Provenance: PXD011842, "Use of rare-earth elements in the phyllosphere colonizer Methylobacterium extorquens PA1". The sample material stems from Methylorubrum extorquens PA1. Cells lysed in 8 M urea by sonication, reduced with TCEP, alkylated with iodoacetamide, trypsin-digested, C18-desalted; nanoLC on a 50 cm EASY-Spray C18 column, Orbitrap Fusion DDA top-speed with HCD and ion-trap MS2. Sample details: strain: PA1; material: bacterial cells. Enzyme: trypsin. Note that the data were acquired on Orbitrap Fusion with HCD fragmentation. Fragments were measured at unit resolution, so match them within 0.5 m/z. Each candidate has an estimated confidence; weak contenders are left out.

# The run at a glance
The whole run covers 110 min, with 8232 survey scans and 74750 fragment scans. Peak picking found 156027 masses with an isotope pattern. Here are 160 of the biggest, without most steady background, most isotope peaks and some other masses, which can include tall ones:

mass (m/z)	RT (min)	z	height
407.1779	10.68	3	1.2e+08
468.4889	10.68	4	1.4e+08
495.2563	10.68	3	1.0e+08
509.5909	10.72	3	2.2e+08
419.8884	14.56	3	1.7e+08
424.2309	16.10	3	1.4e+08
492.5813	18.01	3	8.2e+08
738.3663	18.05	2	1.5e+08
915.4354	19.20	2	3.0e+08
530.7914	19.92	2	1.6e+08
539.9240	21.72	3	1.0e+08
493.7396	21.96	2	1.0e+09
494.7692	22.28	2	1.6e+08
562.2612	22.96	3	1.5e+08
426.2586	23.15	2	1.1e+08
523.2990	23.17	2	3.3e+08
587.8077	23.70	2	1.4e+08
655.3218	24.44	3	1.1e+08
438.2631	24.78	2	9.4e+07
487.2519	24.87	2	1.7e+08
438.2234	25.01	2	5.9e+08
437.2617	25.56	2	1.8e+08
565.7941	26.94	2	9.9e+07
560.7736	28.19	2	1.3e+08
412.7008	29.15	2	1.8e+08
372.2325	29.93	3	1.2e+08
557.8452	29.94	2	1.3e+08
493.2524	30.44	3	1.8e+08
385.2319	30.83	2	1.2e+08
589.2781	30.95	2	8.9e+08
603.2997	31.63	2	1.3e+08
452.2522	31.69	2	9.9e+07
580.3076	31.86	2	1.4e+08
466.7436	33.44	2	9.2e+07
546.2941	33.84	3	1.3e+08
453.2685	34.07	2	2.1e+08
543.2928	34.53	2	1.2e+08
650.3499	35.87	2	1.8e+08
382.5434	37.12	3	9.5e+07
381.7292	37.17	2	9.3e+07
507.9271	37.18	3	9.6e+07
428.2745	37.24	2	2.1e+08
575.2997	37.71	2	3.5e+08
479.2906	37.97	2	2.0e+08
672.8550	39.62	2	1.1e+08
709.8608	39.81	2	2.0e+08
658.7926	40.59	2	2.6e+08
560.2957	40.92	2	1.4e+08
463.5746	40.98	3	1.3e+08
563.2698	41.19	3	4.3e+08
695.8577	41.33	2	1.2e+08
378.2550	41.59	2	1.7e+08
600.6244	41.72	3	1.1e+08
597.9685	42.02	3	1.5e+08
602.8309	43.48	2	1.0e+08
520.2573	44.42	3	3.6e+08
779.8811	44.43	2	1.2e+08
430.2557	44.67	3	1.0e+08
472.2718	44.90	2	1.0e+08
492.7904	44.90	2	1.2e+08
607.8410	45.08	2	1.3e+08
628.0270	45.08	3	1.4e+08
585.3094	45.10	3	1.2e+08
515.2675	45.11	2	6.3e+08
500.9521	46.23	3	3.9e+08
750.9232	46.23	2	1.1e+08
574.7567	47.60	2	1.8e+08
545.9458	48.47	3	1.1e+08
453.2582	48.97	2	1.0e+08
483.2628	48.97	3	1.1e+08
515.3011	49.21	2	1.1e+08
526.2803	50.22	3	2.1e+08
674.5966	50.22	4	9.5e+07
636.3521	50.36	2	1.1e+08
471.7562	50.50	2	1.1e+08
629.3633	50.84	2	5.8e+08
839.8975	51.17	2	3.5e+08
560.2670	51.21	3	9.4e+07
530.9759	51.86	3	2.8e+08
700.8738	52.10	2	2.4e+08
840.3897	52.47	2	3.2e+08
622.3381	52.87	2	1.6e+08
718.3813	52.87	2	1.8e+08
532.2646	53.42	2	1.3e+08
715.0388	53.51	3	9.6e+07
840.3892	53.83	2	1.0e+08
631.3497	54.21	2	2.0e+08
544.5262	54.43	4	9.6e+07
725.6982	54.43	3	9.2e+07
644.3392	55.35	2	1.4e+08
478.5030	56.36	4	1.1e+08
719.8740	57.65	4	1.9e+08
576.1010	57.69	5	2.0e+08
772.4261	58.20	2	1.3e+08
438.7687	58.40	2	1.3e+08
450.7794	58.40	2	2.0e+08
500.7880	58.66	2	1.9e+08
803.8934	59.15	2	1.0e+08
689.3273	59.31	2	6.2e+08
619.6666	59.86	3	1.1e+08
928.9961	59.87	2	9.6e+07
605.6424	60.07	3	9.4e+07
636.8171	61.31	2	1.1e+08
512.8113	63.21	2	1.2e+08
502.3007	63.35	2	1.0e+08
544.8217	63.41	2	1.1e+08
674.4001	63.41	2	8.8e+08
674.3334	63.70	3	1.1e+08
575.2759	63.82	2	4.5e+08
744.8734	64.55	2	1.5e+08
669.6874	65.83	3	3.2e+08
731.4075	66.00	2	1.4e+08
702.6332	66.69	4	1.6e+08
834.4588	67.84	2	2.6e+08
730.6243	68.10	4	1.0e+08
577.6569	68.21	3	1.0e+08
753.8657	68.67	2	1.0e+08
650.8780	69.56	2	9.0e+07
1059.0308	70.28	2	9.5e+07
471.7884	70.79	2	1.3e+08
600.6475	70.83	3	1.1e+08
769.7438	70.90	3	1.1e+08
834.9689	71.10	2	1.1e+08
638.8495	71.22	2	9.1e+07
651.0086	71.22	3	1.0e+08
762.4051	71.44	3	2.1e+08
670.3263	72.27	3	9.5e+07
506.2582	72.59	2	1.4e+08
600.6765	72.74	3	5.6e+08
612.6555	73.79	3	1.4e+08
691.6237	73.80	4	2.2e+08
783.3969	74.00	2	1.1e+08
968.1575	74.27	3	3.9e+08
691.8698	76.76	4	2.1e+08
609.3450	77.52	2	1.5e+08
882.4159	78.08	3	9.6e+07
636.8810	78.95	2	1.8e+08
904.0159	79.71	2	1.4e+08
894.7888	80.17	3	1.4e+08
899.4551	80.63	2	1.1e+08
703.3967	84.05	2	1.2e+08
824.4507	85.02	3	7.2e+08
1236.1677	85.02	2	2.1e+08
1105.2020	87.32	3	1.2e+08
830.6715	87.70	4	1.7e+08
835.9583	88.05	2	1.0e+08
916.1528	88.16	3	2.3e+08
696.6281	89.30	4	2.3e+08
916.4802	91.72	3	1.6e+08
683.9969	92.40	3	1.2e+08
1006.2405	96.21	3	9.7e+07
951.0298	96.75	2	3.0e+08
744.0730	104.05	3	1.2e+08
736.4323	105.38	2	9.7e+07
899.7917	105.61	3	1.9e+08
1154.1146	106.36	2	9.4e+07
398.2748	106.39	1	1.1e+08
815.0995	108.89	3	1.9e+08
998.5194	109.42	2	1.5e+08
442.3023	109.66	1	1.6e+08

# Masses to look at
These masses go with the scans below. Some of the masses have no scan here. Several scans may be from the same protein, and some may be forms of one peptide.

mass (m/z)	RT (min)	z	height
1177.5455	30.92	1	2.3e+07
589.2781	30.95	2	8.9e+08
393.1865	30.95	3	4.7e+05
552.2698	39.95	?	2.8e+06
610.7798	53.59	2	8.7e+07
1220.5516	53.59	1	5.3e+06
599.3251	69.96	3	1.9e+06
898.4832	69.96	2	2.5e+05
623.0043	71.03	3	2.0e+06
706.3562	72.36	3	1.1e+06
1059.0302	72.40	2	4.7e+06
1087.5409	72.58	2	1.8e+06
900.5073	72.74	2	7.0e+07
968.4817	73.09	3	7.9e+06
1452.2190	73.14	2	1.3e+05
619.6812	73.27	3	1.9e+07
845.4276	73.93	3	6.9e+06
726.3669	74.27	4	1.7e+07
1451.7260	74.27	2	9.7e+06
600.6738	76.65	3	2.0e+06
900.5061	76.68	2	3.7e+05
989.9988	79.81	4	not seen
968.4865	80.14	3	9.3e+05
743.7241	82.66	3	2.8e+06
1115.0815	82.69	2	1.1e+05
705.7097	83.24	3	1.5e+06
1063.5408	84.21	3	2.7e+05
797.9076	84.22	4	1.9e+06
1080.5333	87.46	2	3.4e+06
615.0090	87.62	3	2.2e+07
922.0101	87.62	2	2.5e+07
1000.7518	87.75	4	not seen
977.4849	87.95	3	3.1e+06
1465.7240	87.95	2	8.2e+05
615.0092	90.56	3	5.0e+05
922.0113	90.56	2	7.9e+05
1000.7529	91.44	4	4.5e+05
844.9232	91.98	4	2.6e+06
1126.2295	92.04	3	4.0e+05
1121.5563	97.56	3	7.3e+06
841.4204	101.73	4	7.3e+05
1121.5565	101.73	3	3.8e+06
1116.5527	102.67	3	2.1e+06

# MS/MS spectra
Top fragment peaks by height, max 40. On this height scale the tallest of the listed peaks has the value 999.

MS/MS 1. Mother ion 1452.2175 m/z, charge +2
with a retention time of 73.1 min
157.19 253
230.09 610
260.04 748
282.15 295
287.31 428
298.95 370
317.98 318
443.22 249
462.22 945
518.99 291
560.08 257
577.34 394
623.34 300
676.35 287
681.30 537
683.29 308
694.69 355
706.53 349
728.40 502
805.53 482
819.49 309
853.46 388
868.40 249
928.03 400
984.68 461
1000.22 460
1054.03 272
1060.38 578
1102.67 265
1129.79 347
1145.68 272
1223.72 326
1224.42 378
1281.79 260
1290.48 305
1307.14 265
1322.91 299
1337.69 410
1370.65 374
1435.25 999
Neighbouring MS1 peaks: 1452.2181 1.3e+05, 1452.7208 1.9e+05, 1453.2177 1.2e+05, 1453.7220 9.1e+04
Best hit: TQLDGNVAALNAETGETVWKVEN(deam)SDIK
Estimated confidence: 0.90
Labelled peaks: 230.09 (b2+), 260.04 (y2+), 462.22 (y4+), 577.34 (y5+), 706.53 (y6+), 728.40 (b7+), 805.53 (y7+), 853.46 (b9-NH3+), 868.40 (y15++), 1102.67 (y9-NH3+), 1223.72 (y23++), 1322.91 (b25++), 1337.69 (y25++)

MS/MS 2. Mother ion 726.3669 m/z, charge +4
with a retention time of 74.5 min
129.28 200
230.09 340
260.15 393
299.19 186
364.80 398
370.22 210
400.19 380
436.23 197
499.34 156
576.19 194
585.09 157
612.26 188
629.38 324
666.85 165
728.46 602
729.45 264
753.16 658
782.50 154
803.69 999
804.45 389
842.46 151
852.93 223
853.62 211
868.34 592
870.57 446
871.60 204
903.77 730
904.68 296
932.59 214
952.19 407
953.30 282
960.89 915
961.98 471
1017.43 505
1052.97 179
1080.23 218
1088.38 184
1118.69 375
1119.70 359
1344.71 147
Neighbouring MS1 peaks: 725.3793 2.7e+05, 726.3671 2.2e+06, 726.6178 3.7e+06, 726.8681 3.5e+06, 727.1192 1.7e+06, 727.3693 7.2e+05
Against scan 1, this peptide measures about 0.98 Da lighter. The peaks in common include that scan's b2+, y2+ and y15++.
Best hit: TQLDGNVAALNAETGETVWKVENSDIK
Estimated confidence: 0.99
Labelled peaks: 230.09 (b2+), 260.15 (y2+), 364.80 (b7++), 585.09 (b12++), 612.26 (b6-NH3+), 629.38 (b6+), 728.46 (b7+ or b15++), 753.16 (y13++), 782.50 (b8-NH3+), 803.69 (y14++), 804.45 (y7+), 842.46 (a9+), 868.34 (y15++), 870.57 (b9+), 871.60 (b9+ 13C), 903.77 (y16++), 932.59 (y8+), 960.89 (y17++), 1017.43 (y18++), 1052.97 (y19++), 1088.38 (y20++), 1118.69 (y9+)

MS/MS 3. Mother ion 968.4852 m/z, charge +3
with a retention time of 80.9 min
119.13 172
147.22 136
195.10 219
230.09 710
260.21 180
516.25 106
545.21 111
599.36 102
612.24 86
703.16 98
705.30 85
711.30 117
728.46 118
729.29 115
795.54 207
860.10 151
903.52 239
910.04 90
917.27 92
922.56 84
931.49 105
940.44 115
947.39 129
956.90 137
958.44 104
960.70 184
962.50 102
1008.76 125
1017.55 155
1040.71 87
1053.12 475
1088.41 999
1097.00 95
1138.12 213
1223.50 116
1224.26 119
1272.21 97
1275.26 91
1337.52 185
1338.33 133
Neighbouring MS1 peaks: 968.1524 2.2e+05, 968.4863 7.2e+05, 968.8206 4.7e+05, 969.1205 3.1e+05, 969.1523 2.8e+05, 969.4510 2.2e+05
The same neutral mass as scan 1, in a different charge state, but 8 min later. A modification may sit on another residue here, which would move the fragments between the two sites. The peaks in common include scan 1's b2+, b7+, y2+, y23++ and y25++.
Best hit: TQLDGNVAALN(deam)AETGETVWKVENSDIK
Estimated confidence: 0.80
Labelled peaks: 147.22 (y1+), 230.09 (b2+), 260.21 (y2+), 612.24 (b6-NH3+), 705.30 (y6+), 711.30 (b7-NH3+), 728.46 (b7+), 903.52 (y16++), 962.50 (precursor-H2O+++), 1008.76 (y18-H2O++), 1017.55 (y18++), 1053.12 (y19++), 1088.41 (y20++), 1138.12 (y21++), 1223.50 (y23++), 1272.21 (y24-H2O++), 1337.52 (y25++)

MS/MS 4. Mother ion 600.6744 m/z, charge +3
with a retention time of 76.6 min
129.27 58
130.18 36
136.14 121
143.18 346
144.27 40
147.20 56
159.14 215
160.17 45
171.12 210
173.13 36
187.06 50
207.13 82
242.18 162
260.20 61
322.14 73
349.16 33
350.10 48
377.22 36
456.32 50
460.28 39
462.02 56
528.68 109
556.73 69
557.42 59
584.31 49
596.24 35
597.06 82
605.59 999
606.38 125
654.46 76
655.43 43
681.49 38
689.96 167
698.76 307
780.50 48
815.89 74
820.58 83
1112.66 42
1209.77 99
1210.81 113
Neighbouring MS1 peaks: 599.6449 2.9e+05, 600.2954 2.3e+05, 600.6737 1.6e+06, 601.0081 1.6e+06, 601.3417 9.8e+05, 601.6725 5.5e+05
Best hit: GLAYWPGDGKTPALILK
Estimated confidence: 0.99
Labelled peaks: 136.14 (immonium Y), 143.18 (a2+), 147.20 (y1+), 159.14 (immonium W), 171.12 (b2+), 242.18 (b3+), 260.20 (y2+), 377.22 (a4+), 528.68 (y10++), 556.73 (y11++), 557.42 (y5+), 605.59 (y12++), 654.46 (y6+), 655.43 (y6+ 13C), 698.76 (y13++), 1112.66 (y11+), 1209.77 (y12+)

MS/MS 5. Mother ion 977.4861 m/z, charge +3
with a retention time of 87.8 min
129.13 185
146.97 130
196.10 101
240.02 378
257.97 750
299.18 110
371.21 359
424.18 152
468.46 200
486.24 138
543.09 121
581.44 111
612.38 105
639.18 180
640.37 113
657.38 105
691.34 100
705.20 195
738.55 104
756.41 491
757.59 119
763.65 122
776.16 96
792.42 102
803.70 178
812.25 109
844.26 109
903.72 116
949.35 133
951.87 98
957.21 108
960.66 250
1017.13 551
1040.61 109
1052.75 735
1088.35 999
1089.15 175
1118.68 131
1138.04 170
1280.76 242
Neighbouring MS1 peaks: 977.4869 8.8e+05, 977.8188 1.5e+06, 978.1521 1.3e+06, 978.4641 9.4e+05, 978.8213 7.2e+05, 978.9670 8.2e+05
Against scan 2, this peptide measures about 28.00 Da heavier. The peaks in common include that scan's y9+, y14++, y16++, y17++, y18++, y19++ and y20++. Moved by the same mass: scan 2's b2+ to 257.97, b6+ to 657.38.
Best hit: (fo)-TQLDGNVAALNAETGETVWKVENSDIK
Estimated confidence: 0.90
Labelled peaks: 129.13 (y1-H2O+), 146.97 (y1+), 240.02 (b2-H2O+), 257.97 (b2+), 371.21 (b3+), 486.24 (b4+), 543.09 (b5+), 639.18 (b6-H2O+), 657.38 (b6+), 705.20 (y6+), 756.41 (b7+), 757.59 (b7+ 13C), 803.70 (y14++), 903.72 (y16++), 960.66 (y17++), 1017.13 (y18++), 1052.75 (y19++), 1088.35 (y20++), 1118.68 (y9+), 1138.04 (y21++), 1280.76 (y24++)

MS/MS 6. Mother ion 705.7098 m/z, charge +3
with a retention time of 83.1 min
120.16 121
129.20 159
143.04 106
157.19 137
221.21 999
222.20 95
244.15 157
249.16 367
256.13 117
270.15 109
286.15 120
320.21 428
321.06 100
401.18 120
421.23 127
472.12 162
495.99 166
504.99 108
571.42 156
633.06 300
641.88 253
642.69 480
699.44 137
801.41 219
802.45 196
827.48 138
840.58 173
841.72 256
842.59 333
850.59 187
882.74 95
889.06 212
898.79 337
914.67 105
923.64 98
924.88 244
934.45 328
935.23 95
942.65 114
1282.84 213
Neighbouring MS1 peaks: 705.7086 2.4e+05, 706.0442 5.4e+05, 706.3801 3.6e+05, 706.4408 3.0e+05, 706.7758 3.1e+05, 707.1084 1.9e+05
Best hit: TFALGLDDPGTILWQDKPK
Estimated confidence: 0.90
Labelled peaks: 120.16 (immonium F), 129.20 (y1-H2O+), 221.21 (a2+), 244.15 (y2+), 249.16 (b2+), 320.21 (b3+), 401.18 (y6++), 504.99 (y13+++), 633.06 (y11-H2O++), 641.88 (y11++), 699.44 (y12++), 801.41 (y6+), 898.79 (y16++), 914.67 (y7+), 934.45 (y17++), 1282.84 (y11+)

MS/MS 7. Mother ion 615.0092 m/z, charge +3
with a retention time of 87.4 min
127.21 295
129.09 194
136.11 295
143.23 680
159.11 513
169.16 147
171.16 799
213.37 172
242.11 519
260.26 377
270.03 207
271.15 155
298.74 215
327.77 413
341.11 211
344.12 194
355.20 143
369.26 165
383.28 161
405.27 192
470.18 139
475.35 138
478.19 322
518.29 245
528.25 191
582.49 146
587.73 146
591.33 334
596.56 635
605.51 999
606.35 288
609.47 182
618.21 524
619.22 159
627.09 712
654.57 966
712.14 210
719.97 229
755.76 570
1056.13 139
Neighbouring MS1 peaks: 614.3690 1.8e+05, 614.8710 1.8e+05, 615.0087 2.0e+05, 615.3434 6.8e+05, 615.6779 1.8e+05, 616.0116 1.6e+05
Best hit: unassigned

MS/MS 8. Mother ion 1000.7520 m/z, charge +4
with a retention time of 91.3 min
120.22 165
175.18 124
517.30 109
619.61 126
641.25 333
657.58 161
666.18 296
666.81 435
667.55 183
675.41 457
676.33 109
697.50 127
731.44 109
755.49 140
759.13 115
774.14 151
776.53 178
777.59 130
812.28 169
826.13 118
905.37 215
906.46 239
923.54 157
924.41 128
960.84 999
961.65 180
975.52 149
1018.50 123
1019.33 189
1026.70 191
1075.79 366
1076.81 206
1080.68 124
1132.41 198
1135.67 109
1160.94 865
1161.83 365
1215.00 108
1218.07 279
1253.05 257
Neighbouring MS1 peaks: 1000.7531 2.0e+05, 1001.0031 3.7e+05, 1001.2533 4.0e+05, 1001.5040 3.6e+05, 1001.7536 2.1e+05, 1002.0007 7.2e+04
Best hit: not identified

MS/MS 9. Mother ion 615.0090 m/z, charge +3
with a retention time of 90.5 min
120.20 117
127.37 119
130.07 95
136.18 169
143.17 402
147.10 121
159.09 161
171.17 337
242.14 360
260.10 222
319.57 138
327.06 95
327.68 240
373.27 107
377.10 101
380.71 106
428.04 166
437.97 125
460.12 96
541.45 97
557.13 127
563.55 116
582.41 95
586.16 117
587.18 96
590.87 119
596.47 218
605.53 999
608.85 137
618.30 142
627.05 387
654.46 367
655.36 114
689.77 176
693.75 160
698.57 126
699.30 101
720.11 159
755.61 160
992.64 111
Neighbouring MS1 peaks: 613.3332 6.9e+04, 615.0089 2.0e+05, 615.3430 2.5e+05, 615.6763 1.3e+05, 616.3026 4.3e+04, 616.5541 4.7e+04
Compared with scan 4, this peptide measures about 43.00 Da heavier. The peaks in common include scan 4's b2+, b3+, y1+, y2+ and y6+. Moved by the same mass, divided by the ion's charge: scan 4's y12++ to 627.05, y13++ to 720.11.
Best hit: GLAYWPGDGK(carb)TPALILK
Estimated confidence: 0.85
Labelled peaks: 130.07 (y1-NH3+), 136.18 (immonium Y), 143.17 (a2+), 147.10 (y1+), 159.09 (immonium W), 171.17 (b2+), 242.14 (b3+), 260.10 (y2+), 327.68 (y6++), 373.27 (y3+), 627.05 (y12++), 654.46 (y6+), 655.36 (y6+ 13C), 720.11 (y13++), 755.61 (y7+)

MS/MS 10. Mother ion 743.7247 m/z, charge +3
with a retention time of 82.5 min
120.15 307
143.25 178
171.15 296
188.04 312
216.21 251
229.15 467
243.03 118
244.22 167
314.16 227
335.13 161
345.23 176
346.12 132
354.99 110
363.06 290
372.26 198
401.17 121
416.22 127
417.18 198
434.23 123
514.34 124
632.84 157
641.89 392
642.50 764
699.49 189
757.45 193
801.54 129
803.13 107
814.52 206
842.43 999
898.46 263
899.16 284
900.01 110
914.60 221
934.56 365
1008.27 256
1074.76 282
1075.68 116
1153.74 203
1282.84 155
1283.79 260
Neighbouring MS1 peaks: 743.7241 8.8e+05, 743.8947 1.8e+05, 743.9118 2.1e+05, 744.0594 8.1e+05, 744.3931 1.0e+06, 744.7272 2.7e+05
Against scan 6, the neutral mass is about 114.04 Da heavier. Recurring here: that scan's y2+, y6+, y6++, y7+, y11+, y11++ and y16++. Shifted by that mass: that scan's b2+ to 363.06 (b3+ here), b3+ to 434.23 (b4+ here).
Best hit: NTFALGLDDPGTILWQDKPK
Estimated confidence: 0.99
Labelled peaks: 120.15 (immonium F), 188.04 (a2+), 216.21 (b2+), 244.22 (y2+), 335.13 (a3+), 345.23 (b3-H2O+), 363.06 (b3+), 372.26 (y3+), 401.17 (y6++), 416.22 (b4-H2O+), 417.18 (b4-NH3+), 434.23 (b4+), 641.89 (y11++), 699.49 (y12++ or b7-H2O+), 801.54 (y6+), 814.52 (b8-H2O+), 842.43 (y15++), 898.46 (y16++), 914.60 (y7+), 1282.84 (y11+)

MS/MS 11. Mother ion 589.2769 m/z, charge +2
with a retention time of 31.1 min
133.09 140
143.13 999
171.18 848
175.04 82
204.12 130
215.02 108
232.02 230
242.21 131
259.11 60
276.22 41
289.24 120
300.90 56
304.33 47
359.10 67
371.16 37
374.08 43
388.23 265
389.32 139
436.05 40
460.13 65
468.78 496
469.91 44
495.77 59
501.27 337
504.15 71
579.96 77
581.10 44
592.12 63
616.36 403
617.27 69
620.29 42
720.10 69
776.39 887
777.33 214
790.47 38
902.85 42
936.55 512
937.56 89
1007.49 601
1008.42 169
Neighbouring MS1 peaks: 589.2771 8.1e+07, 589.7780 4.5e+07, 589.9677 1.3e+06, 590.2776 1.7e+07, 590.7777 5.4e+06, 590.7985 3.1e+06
Best hit: AVAC(cam)C(cam)DLVNR
Estimated confidence: 0.99
Labelled peaks: 143.13 (a2+), 171.18 (b2+), 175.04 (y1+), 242.21 (b3+), 289.24 (y2+), 371.16 (y3-NH3+), 374.08 (a4+), 388.23 (y3+), 468.78 (y7++), 501.27 (y4+), 616.36 (y5+), 617.27 (y5+ 13C), 776.39 (y6+), 777.33 (y6+ 13C), 790.47 (b7+), 936.55 (y7+), 937.56 (y7+ 13C), 1007.49 (y8+), 1008.42 (y8+ 13C)

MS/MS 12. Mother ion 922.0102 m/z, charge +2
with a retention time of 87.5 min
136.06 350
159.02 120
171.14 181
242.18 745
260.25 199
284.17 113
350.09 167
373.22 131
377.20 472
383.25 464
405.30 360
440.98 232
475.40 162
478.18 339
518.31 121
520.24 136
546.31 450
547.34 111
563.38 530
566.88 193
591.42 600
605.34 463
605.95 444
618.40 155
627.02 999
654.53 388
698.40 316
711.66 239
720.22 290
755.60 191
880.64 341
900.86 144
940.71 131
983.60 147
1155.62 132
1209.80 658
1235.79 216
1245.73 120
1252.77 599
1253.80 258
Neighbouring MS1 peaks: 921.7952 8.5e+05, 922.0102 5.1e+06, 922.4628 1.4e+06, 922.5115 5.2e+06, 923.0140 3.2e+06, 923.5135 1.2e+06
Same neutral mass as scan 9, in a different charge state, but 3 min earlier. The peaks in common include scan 9's b2+, b3+, y2+, y3+, y6+, y7+, y12++ and y13++.
Best hit: GLAYWPGDGK(carb)TPALILK
Estimated confidence: 0.90
Labelled peaks: 136.06 (immonium Y), 159.02 (immonium W), 171.14 (b2+), 242.18 (b3+), 260.25 (y2+), 373.22 (y3+), 405.30 (b4+), 563.38 (a5+), 591.42 (b5+), 627.02 (y12++), 654.53 (y6+), 720.22 (y13++), 755.60 (y7+), 983.60 (y9+), 1155.62 (y11+), 1235.79 (y12-NH3+), 1252.77 (y12+), 1253.80 (y12+ 13C)

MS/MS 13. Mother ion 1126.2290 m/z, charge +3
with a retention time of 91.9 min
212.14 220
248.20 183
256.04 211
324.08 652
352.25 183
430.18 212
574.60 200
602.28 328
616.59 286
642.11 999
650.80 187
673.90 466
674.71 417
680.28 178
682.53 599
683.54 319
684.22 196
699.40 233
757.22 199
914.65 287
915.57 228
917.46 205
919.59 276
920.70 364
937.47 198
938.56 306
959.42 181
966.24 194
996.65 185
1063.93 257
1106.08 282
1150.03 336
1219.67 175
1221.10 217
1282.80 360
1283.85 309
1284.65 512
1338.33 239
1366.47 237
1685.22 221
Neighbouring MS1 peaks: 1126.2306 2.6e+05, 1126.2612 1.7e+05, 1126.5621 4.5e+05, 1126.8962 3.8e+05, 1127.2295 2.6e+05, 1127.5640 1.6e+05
Best hit: (cam)-MYIHTSFPNNTFALGLDDPGTILWQDKPK
Estimated confidence: 0.30
Labelled peaks: 324.08 (a2+), 352.25 (b2+), 602.28 (b4+), 642.11 (y11++), 682.53 (b11++), 699.40 (y12++), 757.22 (y13++), 914.65 (y7+), 919.59 (b7-H2O+), 937.47 (b7+), 1063.93 (y28+++), 1106.08 (y20-H2O++), 1221.10 (y22++), 1282.80 (y11+), 1283.85 (y11+ 13C)

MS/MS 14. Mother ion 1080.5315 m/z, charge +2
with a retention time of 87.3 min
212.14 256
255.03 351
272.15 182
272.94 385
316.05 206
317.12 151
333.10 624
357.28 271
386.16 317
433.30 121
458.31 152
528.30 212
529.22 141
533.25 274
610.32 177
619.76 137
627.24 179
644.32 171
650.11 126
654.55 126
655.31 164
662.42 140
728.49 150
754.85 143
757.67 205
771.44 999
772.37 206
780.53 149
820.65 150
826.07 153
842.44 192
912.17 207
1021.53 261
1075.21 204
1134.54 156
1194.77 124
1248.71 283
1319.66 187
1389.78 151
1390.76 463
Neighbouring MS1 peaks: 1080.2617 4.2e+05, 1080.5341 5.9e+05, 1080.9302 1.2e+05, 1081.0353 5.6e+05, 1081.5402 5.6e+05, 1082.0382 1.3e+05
Best hit: (carb)-TQLDGNVAALNAETGETVWK
Estimated confidence: 0.40
Labelled peaks: 255.03 (b2-H2O+), 272.94 (b2+), 316.05 (y2-NH3+), 333.10 (y2+), 386.16 (b3+), 533.25 (y4+), 644.32 (a6+ or y5-H2O+), 655.31 (b6-NH3+), 662.42 (y5+), 771.44 (b7+), 772.37 (b7+ 13C), 842.44 (b8+), 1134.54 (y10+), 1389.78 (y13+)

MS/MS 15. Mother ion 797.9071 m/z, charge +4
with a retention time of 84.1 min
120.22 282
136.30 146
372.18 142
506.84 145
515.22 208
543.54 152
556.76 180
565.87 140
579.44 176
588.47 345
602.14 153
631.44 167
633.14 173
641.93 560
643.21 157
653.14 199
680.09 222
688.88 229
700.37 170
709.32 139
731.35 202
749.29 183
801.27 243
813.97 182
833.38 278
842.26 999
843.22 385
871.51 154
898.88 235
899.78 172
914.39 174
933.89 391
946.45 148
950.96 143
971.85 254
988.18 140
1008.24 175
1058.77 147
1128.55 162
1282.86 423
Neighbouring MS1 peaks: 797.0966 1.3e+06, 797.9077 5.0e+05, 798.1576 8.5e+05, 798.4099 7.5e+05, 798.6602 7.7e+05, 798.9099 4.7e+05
Against scan 10, this peptide measures about 959.45 Da heavier. Shared peaks include that scan's y3+, y6+, y7+, y11+, y11++, y15++ and y16++.
Best hit: YIHTSFPNNTFALGLDDPGTILWQDKPK
Estimated confidence: 0.90
Labelled peaks: 120.22 (immonium F), 372.18 (y3+), 515.22 (b4+), 588.47 (b10++), 602.14 (b5+), 641.93 (y11++), 731.35 (b6-H2O+), 749.29 (b6+), 801.27 (y6+), 842.26 (y15++), 898.88 (y16++), 914.39 (y7+), 933.89 (y17++), 1128.55 (y9+), 1282.86 (y11+)

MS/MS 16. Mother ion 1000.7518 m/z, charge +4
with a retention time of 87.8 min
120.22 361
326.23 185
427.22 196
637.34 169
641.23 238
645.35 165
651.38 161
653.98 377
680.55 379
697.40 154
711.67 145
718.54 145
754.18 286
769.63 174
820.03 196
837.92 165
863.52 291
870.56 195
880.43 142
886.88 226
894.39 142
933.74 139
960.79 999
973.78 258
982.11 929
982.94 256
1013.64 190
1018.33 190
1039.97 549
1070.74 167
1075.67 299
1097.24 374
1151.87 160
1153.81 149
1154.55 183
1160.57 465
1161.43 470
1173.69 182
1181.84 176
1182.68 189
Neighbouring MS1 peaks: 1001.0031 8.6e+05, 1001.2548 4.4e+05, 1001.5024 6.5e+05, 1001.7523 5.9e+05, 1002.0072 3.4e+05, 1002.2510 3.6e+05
Best hit: MYIHTSFPNNTFALGLDDPGTILWQDKPK(carb)QNPAAR
Estimated confidence: 0.15
Other possibilities: MYIHTSFPNNTFALGLDDPGTILWQDK(carb)PKQNPAAR, probability 0.15
Labelled peaks for the first candidate: 120.22 (immonium F), 653.98 (b11++), 769.63 (y20+++), 880.43 (b7+), 933.74 (y16++), 982.11 (y17++), 1039.97 (y18++), 1097.24 (y19++), 1153.81 (y20++)

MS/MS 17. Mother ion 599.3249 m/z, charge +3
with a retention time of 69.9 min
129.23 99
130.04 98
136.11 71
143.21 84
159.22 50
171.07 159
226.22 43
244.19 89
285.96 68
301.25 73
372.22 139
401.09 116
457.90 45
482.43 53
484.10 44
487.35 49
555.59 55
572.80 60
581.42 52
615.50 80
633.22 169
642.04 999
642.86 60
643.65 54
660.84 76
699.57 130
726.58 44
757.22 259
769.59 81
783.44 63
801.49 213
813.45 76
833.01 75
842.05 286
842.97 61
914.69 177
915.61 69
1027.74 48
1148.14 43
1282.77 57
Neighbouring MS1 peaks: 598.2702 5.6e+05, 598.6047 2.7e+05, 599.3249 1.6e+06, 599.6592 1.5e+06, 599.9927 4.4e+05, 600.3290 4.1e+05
Relative to scan 6, the neutral mass is about 319.15 Da lighter. The peaks in common include scan 6's y2+, y6+, y6++, y7+, y11+, y11++ and y12++.
Best hit: LGLDDPGTILWQDKPK
Estimated confidence: 0.99
Labelled peaks: 129.23 (y1-H2O+), 143.21 (a2+), 159.22 (immonium W), 171.07 (b2+), 226.22 (y2-H2O+), 244.19 (y2+), 372.22 (y3+), 401.09 (y6++), 457.90 (y7++), 487.35 (y4+), 615.50 (y5+), 633.22 (y11-H2O++ or y11-NH3++), 642.04 (y11++), 699.57 (y12++), 757.22 (y13++), 769.59 (b8+), 783.44 (y6-H2O+), 801.49 (y6+), 813.45 (y14++), 833.01 (y15-H2O++), 842.05 (y15++), 914.69 (y7+), 915.61 (y7+ 13C), 1027.74 (y8+), 1282.77 (y11+)

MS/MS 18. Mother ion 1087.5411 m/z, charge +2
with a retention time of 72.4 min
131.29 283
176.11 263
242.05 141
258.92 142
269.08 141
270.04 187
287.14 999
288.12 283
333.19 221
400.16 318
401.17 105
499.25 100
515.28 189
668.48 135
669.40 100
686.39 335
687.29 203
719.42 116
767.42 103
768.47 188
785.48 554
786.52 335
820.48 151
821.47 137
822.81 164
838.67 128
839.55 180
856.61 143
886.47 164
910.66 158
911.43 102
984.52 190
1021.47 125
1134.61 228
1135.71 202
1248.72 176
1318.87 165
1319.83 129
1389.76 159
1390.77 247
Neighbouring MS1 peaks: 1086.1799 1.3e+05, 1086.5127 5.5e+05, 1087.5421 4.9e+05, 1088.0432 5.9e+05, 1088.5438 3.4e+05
Best hit: (cam)-TQLDGNVAALNAETGETVWK
Estimated confidence: 0.70
Labelled peaks: 269.08 (b2-H2O+), 270.04 (b2-NH3+), 287.14 (b2+), 333.19 (y2+), 400.16 (b3+), 401.17 (b3+ 13C), 515.28 (b4+), 668.48 (b6-H2O+), 686.39 (b6+), 719.42 (y6+), 767.42 (b7-H2O+), 768.47 (b7-NH3+), 785.48 (b7+), 786.52 (b7+ 13C), 820.48 (y7+), 839.55 (b8-NH3+), 856.61 (b8+), 1134.61 (y10+), 1135.71 (y10+ 13C), 1318.87 (y12+), 1319.83 (y12+ 13C), 1389.76 (y13+)

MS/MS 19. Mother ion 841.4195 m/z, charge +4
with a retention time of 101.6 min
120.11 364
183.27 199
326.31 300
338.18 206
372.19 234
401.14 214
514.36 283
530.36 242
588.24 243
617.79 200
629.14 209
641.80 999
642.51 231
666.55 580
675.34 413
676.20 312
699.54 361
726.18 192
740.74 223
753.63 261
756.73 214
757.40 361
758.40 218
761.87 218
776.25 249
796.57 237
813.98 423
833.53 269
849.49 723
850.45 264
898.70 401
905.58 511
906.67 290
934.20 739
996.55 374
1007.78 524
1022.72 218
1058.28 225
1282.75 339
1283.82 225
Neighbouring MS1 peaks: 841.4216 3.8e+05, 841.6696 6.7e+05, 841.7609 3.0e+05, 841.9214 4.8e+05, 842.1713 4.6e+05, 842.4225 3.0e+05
Relative to scan 15, this peptide measures about 174.05 Da heavier. Shared peaks include that scan's y3+, y11+, y11++, y16++ and y17++. Moved by the same mass, divided by the ion's charge: that scan's b5+ to 776.25 (b6+ here), b10++ to 675.34 (b11++ here).
Best hit: (carb)-MYIHTSFPNNTFALGLDDPGTILWQDKPK
Estimated confidence: 0.80
Labelled peaks: 120.11 (immonium F), 338.18 (b2+), 372.19 (y3+), 401.14 (y6++), 514.36 (y8++), 588.24 (b4+), 641.80 (y11++), 675.34 (b11++), 699.54 (y12++), 756.73 (y13++), 776.25 (b6+), 898.70 (y16++), 934.20 (y17++), 1007.78 (y18++), 1058.28 (y19++), 1282.75 (y11+), 1283.82 (y11+ 13C)

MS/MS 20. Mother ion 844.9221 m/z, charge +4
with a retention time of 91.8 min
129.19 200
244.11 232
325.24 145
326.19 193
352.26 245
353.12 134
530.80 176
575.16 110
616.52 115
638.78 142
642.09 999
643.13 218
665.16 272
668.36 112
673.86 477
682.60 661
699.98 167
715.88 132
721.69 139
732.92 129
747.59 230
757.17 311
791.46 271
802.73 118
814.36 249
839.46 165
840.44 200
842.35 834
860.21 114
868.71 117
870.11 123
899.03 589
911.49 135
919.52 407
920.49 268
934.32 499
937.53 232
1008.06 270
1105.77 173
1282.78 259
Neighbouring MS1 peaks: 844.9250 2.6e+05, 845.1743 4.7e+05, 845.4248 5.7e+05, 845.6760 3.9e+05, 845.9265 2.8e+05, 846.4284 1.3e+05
Best hit: (cam)-MYIHTSFPNNTFALGLDDPGTILWQDKPK
Estimated confidence: 0.30
Labelled peaks: 129.19 (y1-H2O+), 244.11 (y2+), 352.26 (b2+ or b5++), 575.16 (b9++), 642.09 (y11++), 682.60 (b11++), 757.17 (y13++), 791.46 (b13++), 814.36 (y22+++), 842.35 (y15++), 919.52 (b7-H2O+), 920.49 (b7-H2O+ 13C), 934.32 (y17++), 937.53 (b7+), 1282.78 (y11+)

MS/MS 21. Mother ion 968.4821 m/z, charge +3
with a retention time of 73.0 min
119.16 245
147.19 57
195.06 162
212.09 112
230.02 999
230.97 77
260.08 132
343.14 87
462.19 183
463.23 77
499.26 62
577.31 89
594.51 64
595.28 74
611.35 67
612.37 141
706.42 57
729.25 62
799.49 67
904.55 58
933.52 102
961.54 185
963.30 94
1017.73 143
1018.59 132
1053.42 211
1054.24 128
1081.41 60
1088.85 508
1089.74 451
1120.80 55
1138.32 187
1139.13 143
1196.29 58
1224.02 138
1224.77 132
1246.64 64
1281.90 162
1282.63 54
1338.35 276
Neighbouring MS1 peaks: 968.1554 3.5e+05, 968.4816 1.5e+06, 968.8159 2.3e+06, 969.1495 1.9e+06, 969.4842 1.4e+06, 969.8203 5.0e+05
The same neutral mass as scan 1, in a different charge state and at about the same time. Shared peaks include scan 1's b2+, y2+, y4+, y5+, y6+ and y23++.
Best hit: TQLDGNVAALNAETGETVWKVEN(deam)SDIK
Estimated confidence: 0.95
Labelled peaks: 147.19 (y1+), 212.09 (b2-H2O+), 230.02 (b2+), 260.08 (y2+), 343.14 (b3+), 462.19 (y4+), 463.23 (y4+ 13C), 577.31 (y5+), 611.35 (b6-H2O+), 706.42 (y6+), 799.49 (b8+), 933.52 (y8+), 1017.73 (y18++), 1053.42 (y19++), 1088.85 (y20++), 1138.32 (y21++), 1224.02 (y23++)

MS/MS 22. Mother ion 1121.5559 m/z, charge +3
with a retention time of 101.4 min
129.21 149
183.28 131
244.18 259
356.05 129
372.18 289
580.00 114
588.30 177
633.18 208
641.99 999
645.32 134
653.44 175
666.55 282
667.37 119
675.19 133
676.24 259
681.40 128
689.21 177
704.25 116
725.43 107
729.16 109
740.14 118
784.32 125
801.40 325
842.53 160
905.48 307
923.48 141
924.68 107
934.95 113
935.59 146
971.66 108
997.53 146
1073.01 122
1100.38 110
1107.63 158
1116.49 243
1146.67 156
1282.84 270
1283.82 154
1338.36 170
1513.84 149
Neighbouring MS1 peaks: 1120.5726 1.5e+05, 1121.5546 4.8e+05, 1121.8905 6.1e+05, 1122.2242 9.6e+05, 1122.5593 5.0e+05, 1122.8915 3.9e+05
Best hit: (carb)-MYIHTSFPNNTFALGLDDPGTILWQDKPK
Estimated confidence: 0.35
Labelled peaks: 129.21 (y1-H2O+), 244.18 (y2+), 372.18 (y3+), 588.30 (b4+), 641.99 (y11++), 675.19 (b11++), 689.21 (b5+), 784.32 (b13++ or y6-NH3+), 801.40 (y6+), 905.48 (b7-H2O+), 923.48 (b7+), 924.68 (b7+ 13C), 971.66 (y26+++), 1073.01 (b28+++), 1116.49 (b9-H2O+), 1282.84 (y11+), 1283.82 (y11+ 13C)

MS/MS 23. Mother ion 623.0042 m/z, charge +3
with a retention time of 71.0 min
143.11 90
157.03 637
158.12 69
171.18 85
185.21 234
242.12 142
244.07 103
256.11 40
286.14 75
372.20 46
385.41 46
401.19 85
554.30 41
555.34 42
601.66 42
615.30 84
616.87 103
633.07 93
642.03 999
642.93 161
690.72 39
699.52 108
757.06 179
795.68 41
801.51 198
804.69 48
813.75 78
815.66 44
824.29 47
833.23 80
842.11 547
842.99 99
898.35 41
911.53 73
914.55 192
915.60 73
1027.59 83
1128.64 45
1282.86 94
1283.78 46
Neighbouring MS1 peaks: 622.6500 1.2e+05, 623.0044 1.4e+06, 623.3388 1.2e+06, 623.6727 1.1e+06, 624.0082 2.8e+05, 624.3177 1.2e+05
Relative to scan 17, this peptide measures about 71.04 Da heavier. Recurring here: scan 17's y7+, y8+, y11+, y11++, y12++, y13++, y14++ and y15++. Shifted by that mass: that scan's b2+ to 242.12 (b3+ here).
Best hit: ALGLDDPGTILWQDKPK
Estimated confidence: 0.99
Labelled peaks: 157.03 (a2+), 185.21 (b2+), 242.12 (b3+), 244.07 (y2+), 372.20 (y3+), 401.19 (y6++), 615.30 (y5+), 633.07 (y11-H2O++), 642.03 (y11++), 699.52 (y12++), 757.06 (y13++), 801.51 (y6+), 813.75 (y14++), 842.11 (y15++), 898.35 (y16++), 914.55 (y7+), 915.60 (y7+ 13C), 1027.59 (y8+), 1128.64 (y9+), 1282.86 (y11+), 1283.78 (y11+ 13C)

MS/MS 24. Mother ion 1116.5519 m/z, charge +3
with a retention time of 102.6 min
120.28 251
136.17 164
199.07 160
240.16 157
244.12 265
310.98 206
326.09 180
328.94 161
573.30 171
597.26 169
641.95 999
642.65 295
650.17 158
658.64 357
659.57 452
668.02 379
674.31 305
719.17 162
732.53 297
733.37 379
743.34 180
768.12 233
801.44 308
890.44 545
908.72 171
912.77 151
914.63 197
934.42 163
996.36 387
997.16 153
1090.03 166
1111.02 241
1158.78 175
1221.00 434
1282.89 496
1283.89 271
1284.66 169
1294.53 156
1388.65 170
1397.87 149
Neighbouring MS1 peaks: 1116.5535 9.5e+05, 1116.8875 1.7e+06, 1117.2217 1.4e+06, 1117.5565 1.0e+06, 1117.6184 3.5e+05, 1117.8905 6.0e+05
Best hit: (fo)-MYIHTSFPNNTFALGLDDPGTILWQDKPK
Estimated confidence: 0.30
Labelled peaks: 120.28 (immonium F), 136.17 (immonium Y), 244.12 (y2+), 573.30 (b4+), 597.26 (y5-H2O+), 641.95 (y11++), 668.02 (b11++), 674.31 (b5+), 733.37 (a6+), 743.34 (b6-H2O+), 801.44 (y6+), 890.44 (b7-H2O+), 914.63 (y7+), 934.42 (y17++), 1221.00 (y22++), 1282.89 (y11+), 1283.89 (y11+ 13C), 1294.53 (y23++), 1388.65 (y25++), 1397.87 (y12+)

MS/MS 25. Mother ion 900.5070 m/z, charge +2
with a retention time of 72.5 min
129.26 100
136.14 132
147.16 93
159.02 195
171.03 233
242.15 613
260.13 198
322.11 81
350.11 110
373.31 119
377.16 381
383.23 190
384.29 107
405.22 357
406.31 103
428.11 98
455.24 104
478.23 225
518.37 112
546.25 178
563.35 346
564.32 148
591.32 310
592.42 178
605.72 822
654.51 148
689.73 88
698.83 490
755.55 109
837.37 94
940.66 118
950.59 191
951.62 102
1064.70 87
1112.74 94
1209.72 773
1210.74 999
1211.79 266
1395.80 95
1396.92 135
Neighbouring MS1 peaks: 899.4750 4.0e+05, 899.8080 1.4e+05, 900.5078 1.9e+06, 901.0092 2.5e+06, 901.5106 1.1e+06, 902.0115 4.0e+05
Same neutral mass as scan 4, in a different charge state, but 4 min earlier. Recurring here: that scan's b3+, y1+, y2+, y6+, y11+, y12+, y12++ and y13++.
Best hit: GLAYWPGDGKTPALILK
Estimated confidence: 0.99
Labelled peaks: 136.14 (immonium Y), 147.16 (y1+), 159.02 (immonium W), 171.03 (b2+), 242.15 (b3+), 260.13 (y2+), 373.31 (y3+), 377.16 (a4+), 405.22 (b4+), 406.31 (b4+ 13C), 563.35 (a5+), 591.32 (b5+), 605.72 (y12++), 654.51 (y6+), 698.83 (y13++), 755.55 (y7+), 940.66 (y9+), 1112.74 (y11+), 1209.72 (y12+), 1395.80 (y13+)

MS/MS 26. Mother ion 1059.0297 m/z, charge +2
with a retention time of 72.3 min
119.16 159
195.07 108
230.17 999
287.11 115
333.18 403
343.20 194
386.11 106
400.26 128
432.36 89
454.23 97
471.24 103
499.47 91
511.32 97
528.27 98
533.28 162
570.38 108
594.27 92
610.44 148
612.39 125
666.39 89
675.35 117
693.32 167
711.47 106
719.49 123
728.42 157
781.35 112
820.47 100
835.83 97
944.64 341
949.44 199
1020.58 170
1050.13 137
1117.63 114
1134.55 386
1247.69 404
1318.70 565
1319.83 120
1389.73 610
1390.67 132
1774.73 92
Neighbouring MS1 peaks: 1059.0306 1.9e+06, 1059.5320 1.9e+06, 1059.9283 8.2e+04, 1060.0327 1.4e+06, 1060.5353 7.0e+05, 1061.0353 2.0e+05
Against scan 1, this peptide measures about 786.38 Da lighter. Shared peaks include scan 1's b2+ and b7+. Moved by the same mass, divided by the ion's charge: scan 1's y25++ to 944.64 (y18++ here).
Best hit: TQLDGNVAALNAETGETVWK
Estimated confidence: 0.99
Labelled peaks: 230.17 (b2+), 333.18 (y2+), 343.20 (b3+), 432.36 (y3+), 533.28 (y4+), 612.39 (b6-NH3+), 711.47 (b7-NH3+), 719.49 (y6+), 728.42 (b7+), 781.35 (b8-H2O+), 820.47 (y7+), 944.64 (y18++), 949.44 (y8+), 1020.58 (y9+), 1050.13 (precursor-H2O++), 1117.63 (y10-NH3+), 1134.55 (y10+), 1247.69 (y11+), 1318.70 (y12+), 1319.83 (y12+ 13C), 1389.73 (y13+), 1390.67 (y13+ 13C)

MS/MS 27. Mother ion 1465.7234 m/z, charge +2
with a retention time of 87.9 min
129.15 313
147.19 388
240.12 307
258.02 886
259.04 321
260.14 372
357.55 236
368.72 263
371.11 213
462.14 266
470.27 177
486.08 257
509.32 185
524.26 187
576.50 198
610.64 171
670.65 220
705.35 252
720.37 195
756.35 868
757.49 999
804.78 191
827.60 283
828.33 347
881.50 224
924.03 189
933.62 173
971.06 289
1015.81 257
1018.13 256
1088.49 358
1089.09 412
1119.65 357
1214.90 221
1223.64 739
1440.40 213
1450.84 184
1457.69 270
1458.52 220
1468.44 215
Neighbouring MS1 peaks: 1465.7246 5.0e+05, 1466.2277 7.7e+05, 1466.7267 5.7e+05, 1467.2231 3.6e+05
Best hit: (fo)-TQLDGNVAALNAETGETVWKVENSDIK
Estimated confidence: 0.40
Labelled peaks: 129.15 (y1-H2O+), 147.19 (y1+), 240.12 (b2-H2O+), 258.02 (b2+), 260.14 (y2+), 371.11 (b3+), 462.14 (y4+), 486.08 (b4+), 576.50 (y5+), 705.35 (y6+), 756.35 (b7+), 827.60 (b8+), 881.50 (b9-NH3+), 1088.49 (y20++), 1457.69 (precursor-NH3++)

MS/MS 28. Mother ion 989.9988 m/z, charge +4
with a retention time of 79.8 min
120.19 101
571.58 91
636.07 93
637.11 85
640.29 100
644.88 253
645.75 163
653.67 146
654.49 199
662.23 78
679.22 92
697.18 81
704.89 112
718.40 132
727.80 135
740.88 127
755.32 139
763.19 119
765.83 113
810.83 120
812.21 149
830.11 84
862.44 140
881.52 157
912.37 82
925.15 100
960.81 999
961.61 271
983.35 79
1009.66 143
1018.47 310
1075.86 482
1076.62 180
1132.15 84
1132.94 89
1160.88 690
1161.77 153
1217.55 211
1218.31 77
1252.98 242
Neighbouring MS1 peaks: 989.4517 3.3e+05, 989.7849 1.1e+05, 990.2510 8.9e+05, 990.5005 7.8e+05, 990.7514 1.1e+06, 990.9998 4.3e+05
Best hit: MYIHTSFPNNTFALGLDDPGTILWQDKPKQNPAAR
Estimated confidence: 0.90
Labelled peaks: 120.19 (immonium F), 679.22 (y18+++), 727.80 (b12++), 755.32 (y20+++), 763.19 (b13++), 812.21 (y22+++), 862.44 (b7-H2O+), 881.52 (y8+), 912.37 (y16++ or y25-H2O+++), 960.81 (y17++), 1009.66 (y9+), 1018.47 (y18++), 1075.86 (y19++ or y29+++), 1132.15 (y20++), 1160.88 (y21++), 1217.55 (y22++), 1252.98 (y23++)

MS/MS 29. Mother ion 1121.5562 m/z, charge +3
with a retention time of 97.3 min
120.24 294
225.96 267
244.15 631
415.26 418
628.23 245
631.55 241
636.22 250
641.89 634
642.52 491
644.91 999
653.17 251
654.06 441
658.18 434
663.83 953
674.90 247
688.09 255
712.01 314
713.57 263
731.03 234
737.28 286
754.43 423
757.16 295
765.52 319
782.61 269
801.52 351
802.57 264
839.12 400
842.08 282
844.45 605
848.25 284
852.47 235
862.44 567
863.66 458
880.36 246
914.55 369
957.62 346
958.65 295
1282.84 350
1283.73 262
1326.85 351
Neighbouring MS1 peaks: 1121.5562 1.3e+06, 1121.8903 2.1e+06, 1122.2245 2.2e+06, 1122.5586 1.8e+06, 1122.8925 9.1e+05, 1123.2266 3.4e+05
Best hit: MYIHTSFPNNTFALGLDDPGTILWQDK(carb)PK
Estimated confidence: 0.30
Labelled peaks: 120.24 (immonium F), 244.15 (y2+), 415.26 (y3+), 628.23 (b5-H2O+), 654.06 (b11++), 658.18 (y5+), 839.12 (b15-H2O++), 844.45 (y6+), 848.25 (b15++), 852.47 (a7+), 880.36 (b7+), 957.62 (y7+)

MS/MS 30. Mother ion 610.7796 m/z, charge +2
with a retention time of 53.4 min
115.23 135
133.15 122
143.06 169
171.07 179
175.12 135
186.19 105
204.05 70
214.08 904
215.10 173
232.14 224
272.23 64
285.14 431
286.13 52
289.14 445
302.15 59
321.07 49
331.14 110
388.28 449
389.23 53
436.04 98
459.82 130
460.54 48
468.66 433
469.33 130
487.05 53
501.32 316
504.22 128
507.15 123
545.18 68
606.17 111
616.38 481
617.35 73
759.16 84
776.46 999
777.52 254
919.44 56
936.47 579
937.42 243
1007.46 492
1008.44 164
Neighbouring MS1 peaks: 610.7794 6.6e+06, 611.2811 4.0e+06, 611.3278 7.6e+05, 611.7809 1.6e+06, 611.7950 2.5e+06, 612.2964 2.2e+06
Relative to scan 11, this peptide measures about 43.01 Da heavier. Shared peaks include that scan's y2+, y3+, y4+, y5+, y6+, y7+, y7++ and y8+. Shifted by that mass: scan 11's b2+ to 214.08, b3+ to 285.14.
Best hit: (carb)-AVAC(cam)C(cam)DLVNR
Estimated confidence: 0.90
Labelled peaks: 115.23 (b1+), 175.12 (y1+), 186.19 (a2+), 214.08 (b2+), 272.23 (y2-NH3+), 285.14 (b3+), 289.14 (y2+), 388.28 (y3+), 389.23 (y3+ 13C), 459.82 (y7-H2O++), 468.66 (y7++), 501.32 (y4+), 504.22 (y8++), 616.38 (y5+), 617.35 (y5+ 13C), 776.46 (y6+), 777.52 (y6+ 13C), 919.44 (y7-NH3+), 936.47 (y7+), 937.42 (y7+ 13C), 1007.46 (y8+), 1008.44 (y8+ 13C)

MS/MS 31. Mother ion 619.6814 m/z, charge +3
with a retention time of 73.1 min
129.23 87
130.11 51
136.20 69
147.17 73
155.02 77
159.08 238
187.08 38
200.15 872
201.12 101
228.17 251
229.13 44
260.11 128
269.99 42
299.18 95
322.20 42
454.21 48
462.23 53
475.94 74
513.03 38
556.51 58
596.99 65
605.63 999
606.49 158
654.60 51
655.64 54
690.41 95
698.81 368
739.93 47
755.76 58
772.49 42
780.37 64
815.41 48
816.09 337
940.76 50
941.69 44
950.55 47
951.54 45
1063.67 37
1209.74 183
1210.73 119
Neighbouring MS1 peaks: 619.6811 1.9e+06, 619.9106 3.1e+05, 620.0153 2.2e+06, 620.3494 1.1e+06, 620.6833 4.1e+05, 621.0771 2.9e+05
Relative to scan 4, this peptide measures about 57.02 Da heavier. The peaks in common include that scan's y1+, y2+, y6+, y12+, y12++ and y13++. Moved by the same mass: that scan's b2+ to 228.17, b3+ to 299.18.
Best hit: (cam)-GLAYWPGDGKTPALILK
Estimated confidence: 0.70
Labelled peaks: 129.23 (y1-H2O+), 136.20 (immonium Y), 147.17 (y1+), 159.08 (immonium W), 187.08 (y3++), 200.15 (a2+), 228.17 (b2+), 260.11 (y2+), 299.18 (b3+), 462.23 (b4+), 605.63 (y12++), 654.60 (y6+), 698.81 (y13++), 815.41 (y15++), 940.76 (y9+), 1209.74 (y12+), 1210.73 (y12+ 13C)

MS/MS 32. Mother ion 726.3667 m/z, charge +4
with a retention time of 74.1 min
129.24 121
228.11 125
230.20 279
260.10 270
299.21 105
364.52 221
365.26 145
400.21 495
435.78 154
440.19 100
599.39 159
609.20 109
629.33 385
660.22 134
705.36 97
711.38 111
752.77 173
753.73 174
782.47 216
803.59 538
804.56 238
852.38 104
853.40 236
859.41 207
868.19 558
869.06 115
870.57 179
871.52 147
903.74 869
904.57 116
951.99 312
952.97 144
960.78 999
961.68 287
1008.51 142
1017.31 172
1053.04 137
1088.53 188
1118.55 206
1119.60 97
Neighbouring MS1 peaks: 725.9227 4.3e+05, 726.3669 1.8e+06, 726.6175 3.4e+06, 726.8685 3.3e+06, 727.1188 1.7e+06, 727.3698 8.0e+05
Same precursor as scan 2 and at about the same time. Shared peaks include that scan's y2+, y9+, y14++, y15++, y16++, y17++, y18++ and y20++.
Best hit: TQLDGNVAALNAETGETVWKVENSDIK
Estimated confidence: 0.99
Labelled peaks: 129.24 (y1-H2O+), 230.20 (b2+), 260.10 (y2+), 400.21 (b8++), 440.19 (b4-H2O+), 629.33 (b6+), 660.22 (y11++), 705.36 (y6+), 711.38 (b7-NH3+), 782.47 (b8-NH3+), 803.59 (y14++), 852.38 (b9-H2O+), 853.40 (b9-NH3+), 868.19 (y15++), 870.57 (b9+), 903.74 (y16++), 960.78 (y17++), 1017.31 (y18++), 1088.53 (y20++), 1118.55 (y9+), 1119.60 (y9+ 13C)

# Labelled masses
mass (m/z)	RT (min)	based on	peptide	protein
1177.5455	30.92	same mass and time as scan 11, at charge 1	AVAC(cam)C(cam)DLVNR	mxaF
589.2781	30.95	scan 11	AVAC(cam)C(cam)DLVNR	mxaF
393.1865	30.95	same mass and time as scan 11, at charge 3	AVAC(cam)C(cam)DLVNR	mxaF
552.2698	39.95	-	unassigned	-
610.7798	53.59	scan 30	(carb)-AVAC(cam)C(cam)DLVNR	mxaF
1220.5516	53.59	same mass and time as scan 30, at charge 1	(carb)-AVAC(cam)C(cam)DLVNR	mxaF
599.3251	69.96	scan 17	LGLDDPGTILWQDKPK	mxaF
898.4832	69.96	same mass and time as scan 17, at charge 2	LGLDDPGTILWQDKPK	mxaF
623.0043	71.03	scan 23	ALGLDDPGTILWQDKPK	mxaF
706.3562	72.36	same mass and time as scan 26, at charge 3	TQLDGNVAALNAETGETVWK	mxaF
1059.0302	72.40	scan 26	TQLDGNVAALNAETGETVWK	mxaF
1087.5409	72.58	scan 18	(cam)-TQLDGNVAALNAETGETVWK (uncertain)	mxaF, if the peptide is right
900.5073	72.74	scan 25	GLAYWPGDGKTPALILK	mxaF
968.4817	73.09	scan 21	TQLDGNVAALNAETGETVWKVEN(deam)SDIK	mxaF
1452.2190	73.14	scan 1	TQLDGNVAALNAETGETVWKVEN(deam)SDIK	mxaF
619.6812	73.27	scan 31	(cam)-GLAYWPGDGKTPALILK (uncertain)	mxaF, if the peptide is right
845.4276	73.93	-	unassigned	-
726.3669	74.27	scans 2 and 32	TQLDGNVAALNAETGETVWKVENSDIK	mxaF
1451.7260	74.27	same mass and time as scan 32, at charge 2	TQLDGNVAALNAETGETVWKVENSDIK	mxaF
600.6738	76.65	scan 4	GLAYWPGDGKTPALILK	mxaF
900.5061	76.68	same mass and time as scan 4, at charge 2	GLAYWPGDGKTPALILK	mxaF
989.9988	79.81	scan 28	MYIHTSFPNNTFALGLDDPGTILWQDKPKQNPAAR	mxaF
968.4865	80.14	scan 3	TQLDGNVAALN(deam)AETGETVWKVENSDIK (uncertain)	mxaF, if the peptide is right
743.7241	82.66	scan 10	NTFALGLDDPGTILWQDKPK	mxaF
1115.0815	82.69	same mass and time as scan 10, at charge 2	NTFALGLDDPGTILWQDKPK	mxaF
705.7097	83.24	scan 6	TFALGLDDPGTILWQDKPK	mxaF
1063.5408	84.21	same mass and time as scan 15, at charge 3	YIHTSFPNNTFALGLDDPGTILWQDKPK	mxaF
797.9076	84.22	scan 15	YIHTSFPNNTFALGLDDPGTILWQDKPK	mxaF
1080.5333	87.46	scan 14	(carb)-TQLDGNVAALNAETGETVWK (only a guess)	mxaF, if the peptide is right
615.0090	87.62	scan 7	unassigned	-
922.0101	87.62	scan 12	GLAYWPGDGK(carb)TPALILK	mxaF
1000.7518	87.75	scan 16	MYIHTSFPNNTFALGLDDPGTILWQDKPK(carb)QNPAAR (only a guess)	mxaF, if the peptide is right
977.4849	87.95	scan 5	(fo)-TQLDGNVAALNAETGETVWKVENSDIK	mxaF
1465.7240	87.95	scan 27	(fo)-TQLDGNVAALNAETGETVWKVENSDIK (only a guess)	mxaF, if the peptide is right
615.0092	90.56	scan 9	GLAYWPGDGK(carb)TPALILK	mxaF
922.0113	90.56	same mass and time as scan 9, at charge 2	GLAYWPGDGK(carb)TPALILK	mxaF
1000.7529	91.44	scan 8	unassigned	-
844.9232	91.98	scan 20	(cam)-MYIHTSFPNNTFALGLDDPGTILWQDKPK (only a guess)	mxaF, if the peptide is right
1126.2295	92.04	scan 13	(cam)-MYIHTSFPNNTFALGLDDPGTILWQDKPK (only a guess)	mxaF, if the peptide is right
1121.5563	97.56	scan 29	MYIHTSFPNNTFALGLDDPGTILWQDK(carb)PK (only a guess)	mxaF, if the peptide is right
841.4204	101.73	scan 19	(carb)-MYIHTSFPNNTFALGLDDPGTILWQDKPK (uncertain)	mxaF, if the peptide is right
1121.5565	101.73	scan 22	(carb)-MYIHTSFPNNTFALGLDDPGTILWQDKPK (only a guess)	mxaF, if the peptide is right
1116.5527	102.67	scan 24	(fo)-MYIHTSFPNNTFALGLDDPGTILWQDKPK (only a guess)	mxaF, if the peptide is right

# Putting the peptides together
- Scans 1, 2, 4, 5, 6, 9, 10, 11, 12, 15, 17, 21, 23, 25, 26, 28, 30 and 32: 10 peptides of Methanol dehydrogenase, alpha subunit (mxaF, A0A1P8QPB7, Methylorubrum extorquens). These scans cover residues 92-180 of its 626 residues. Scans 3, 13, 14, 16, 18, 19, 20, 22, 24, 27, 29 and 31 may belong here too.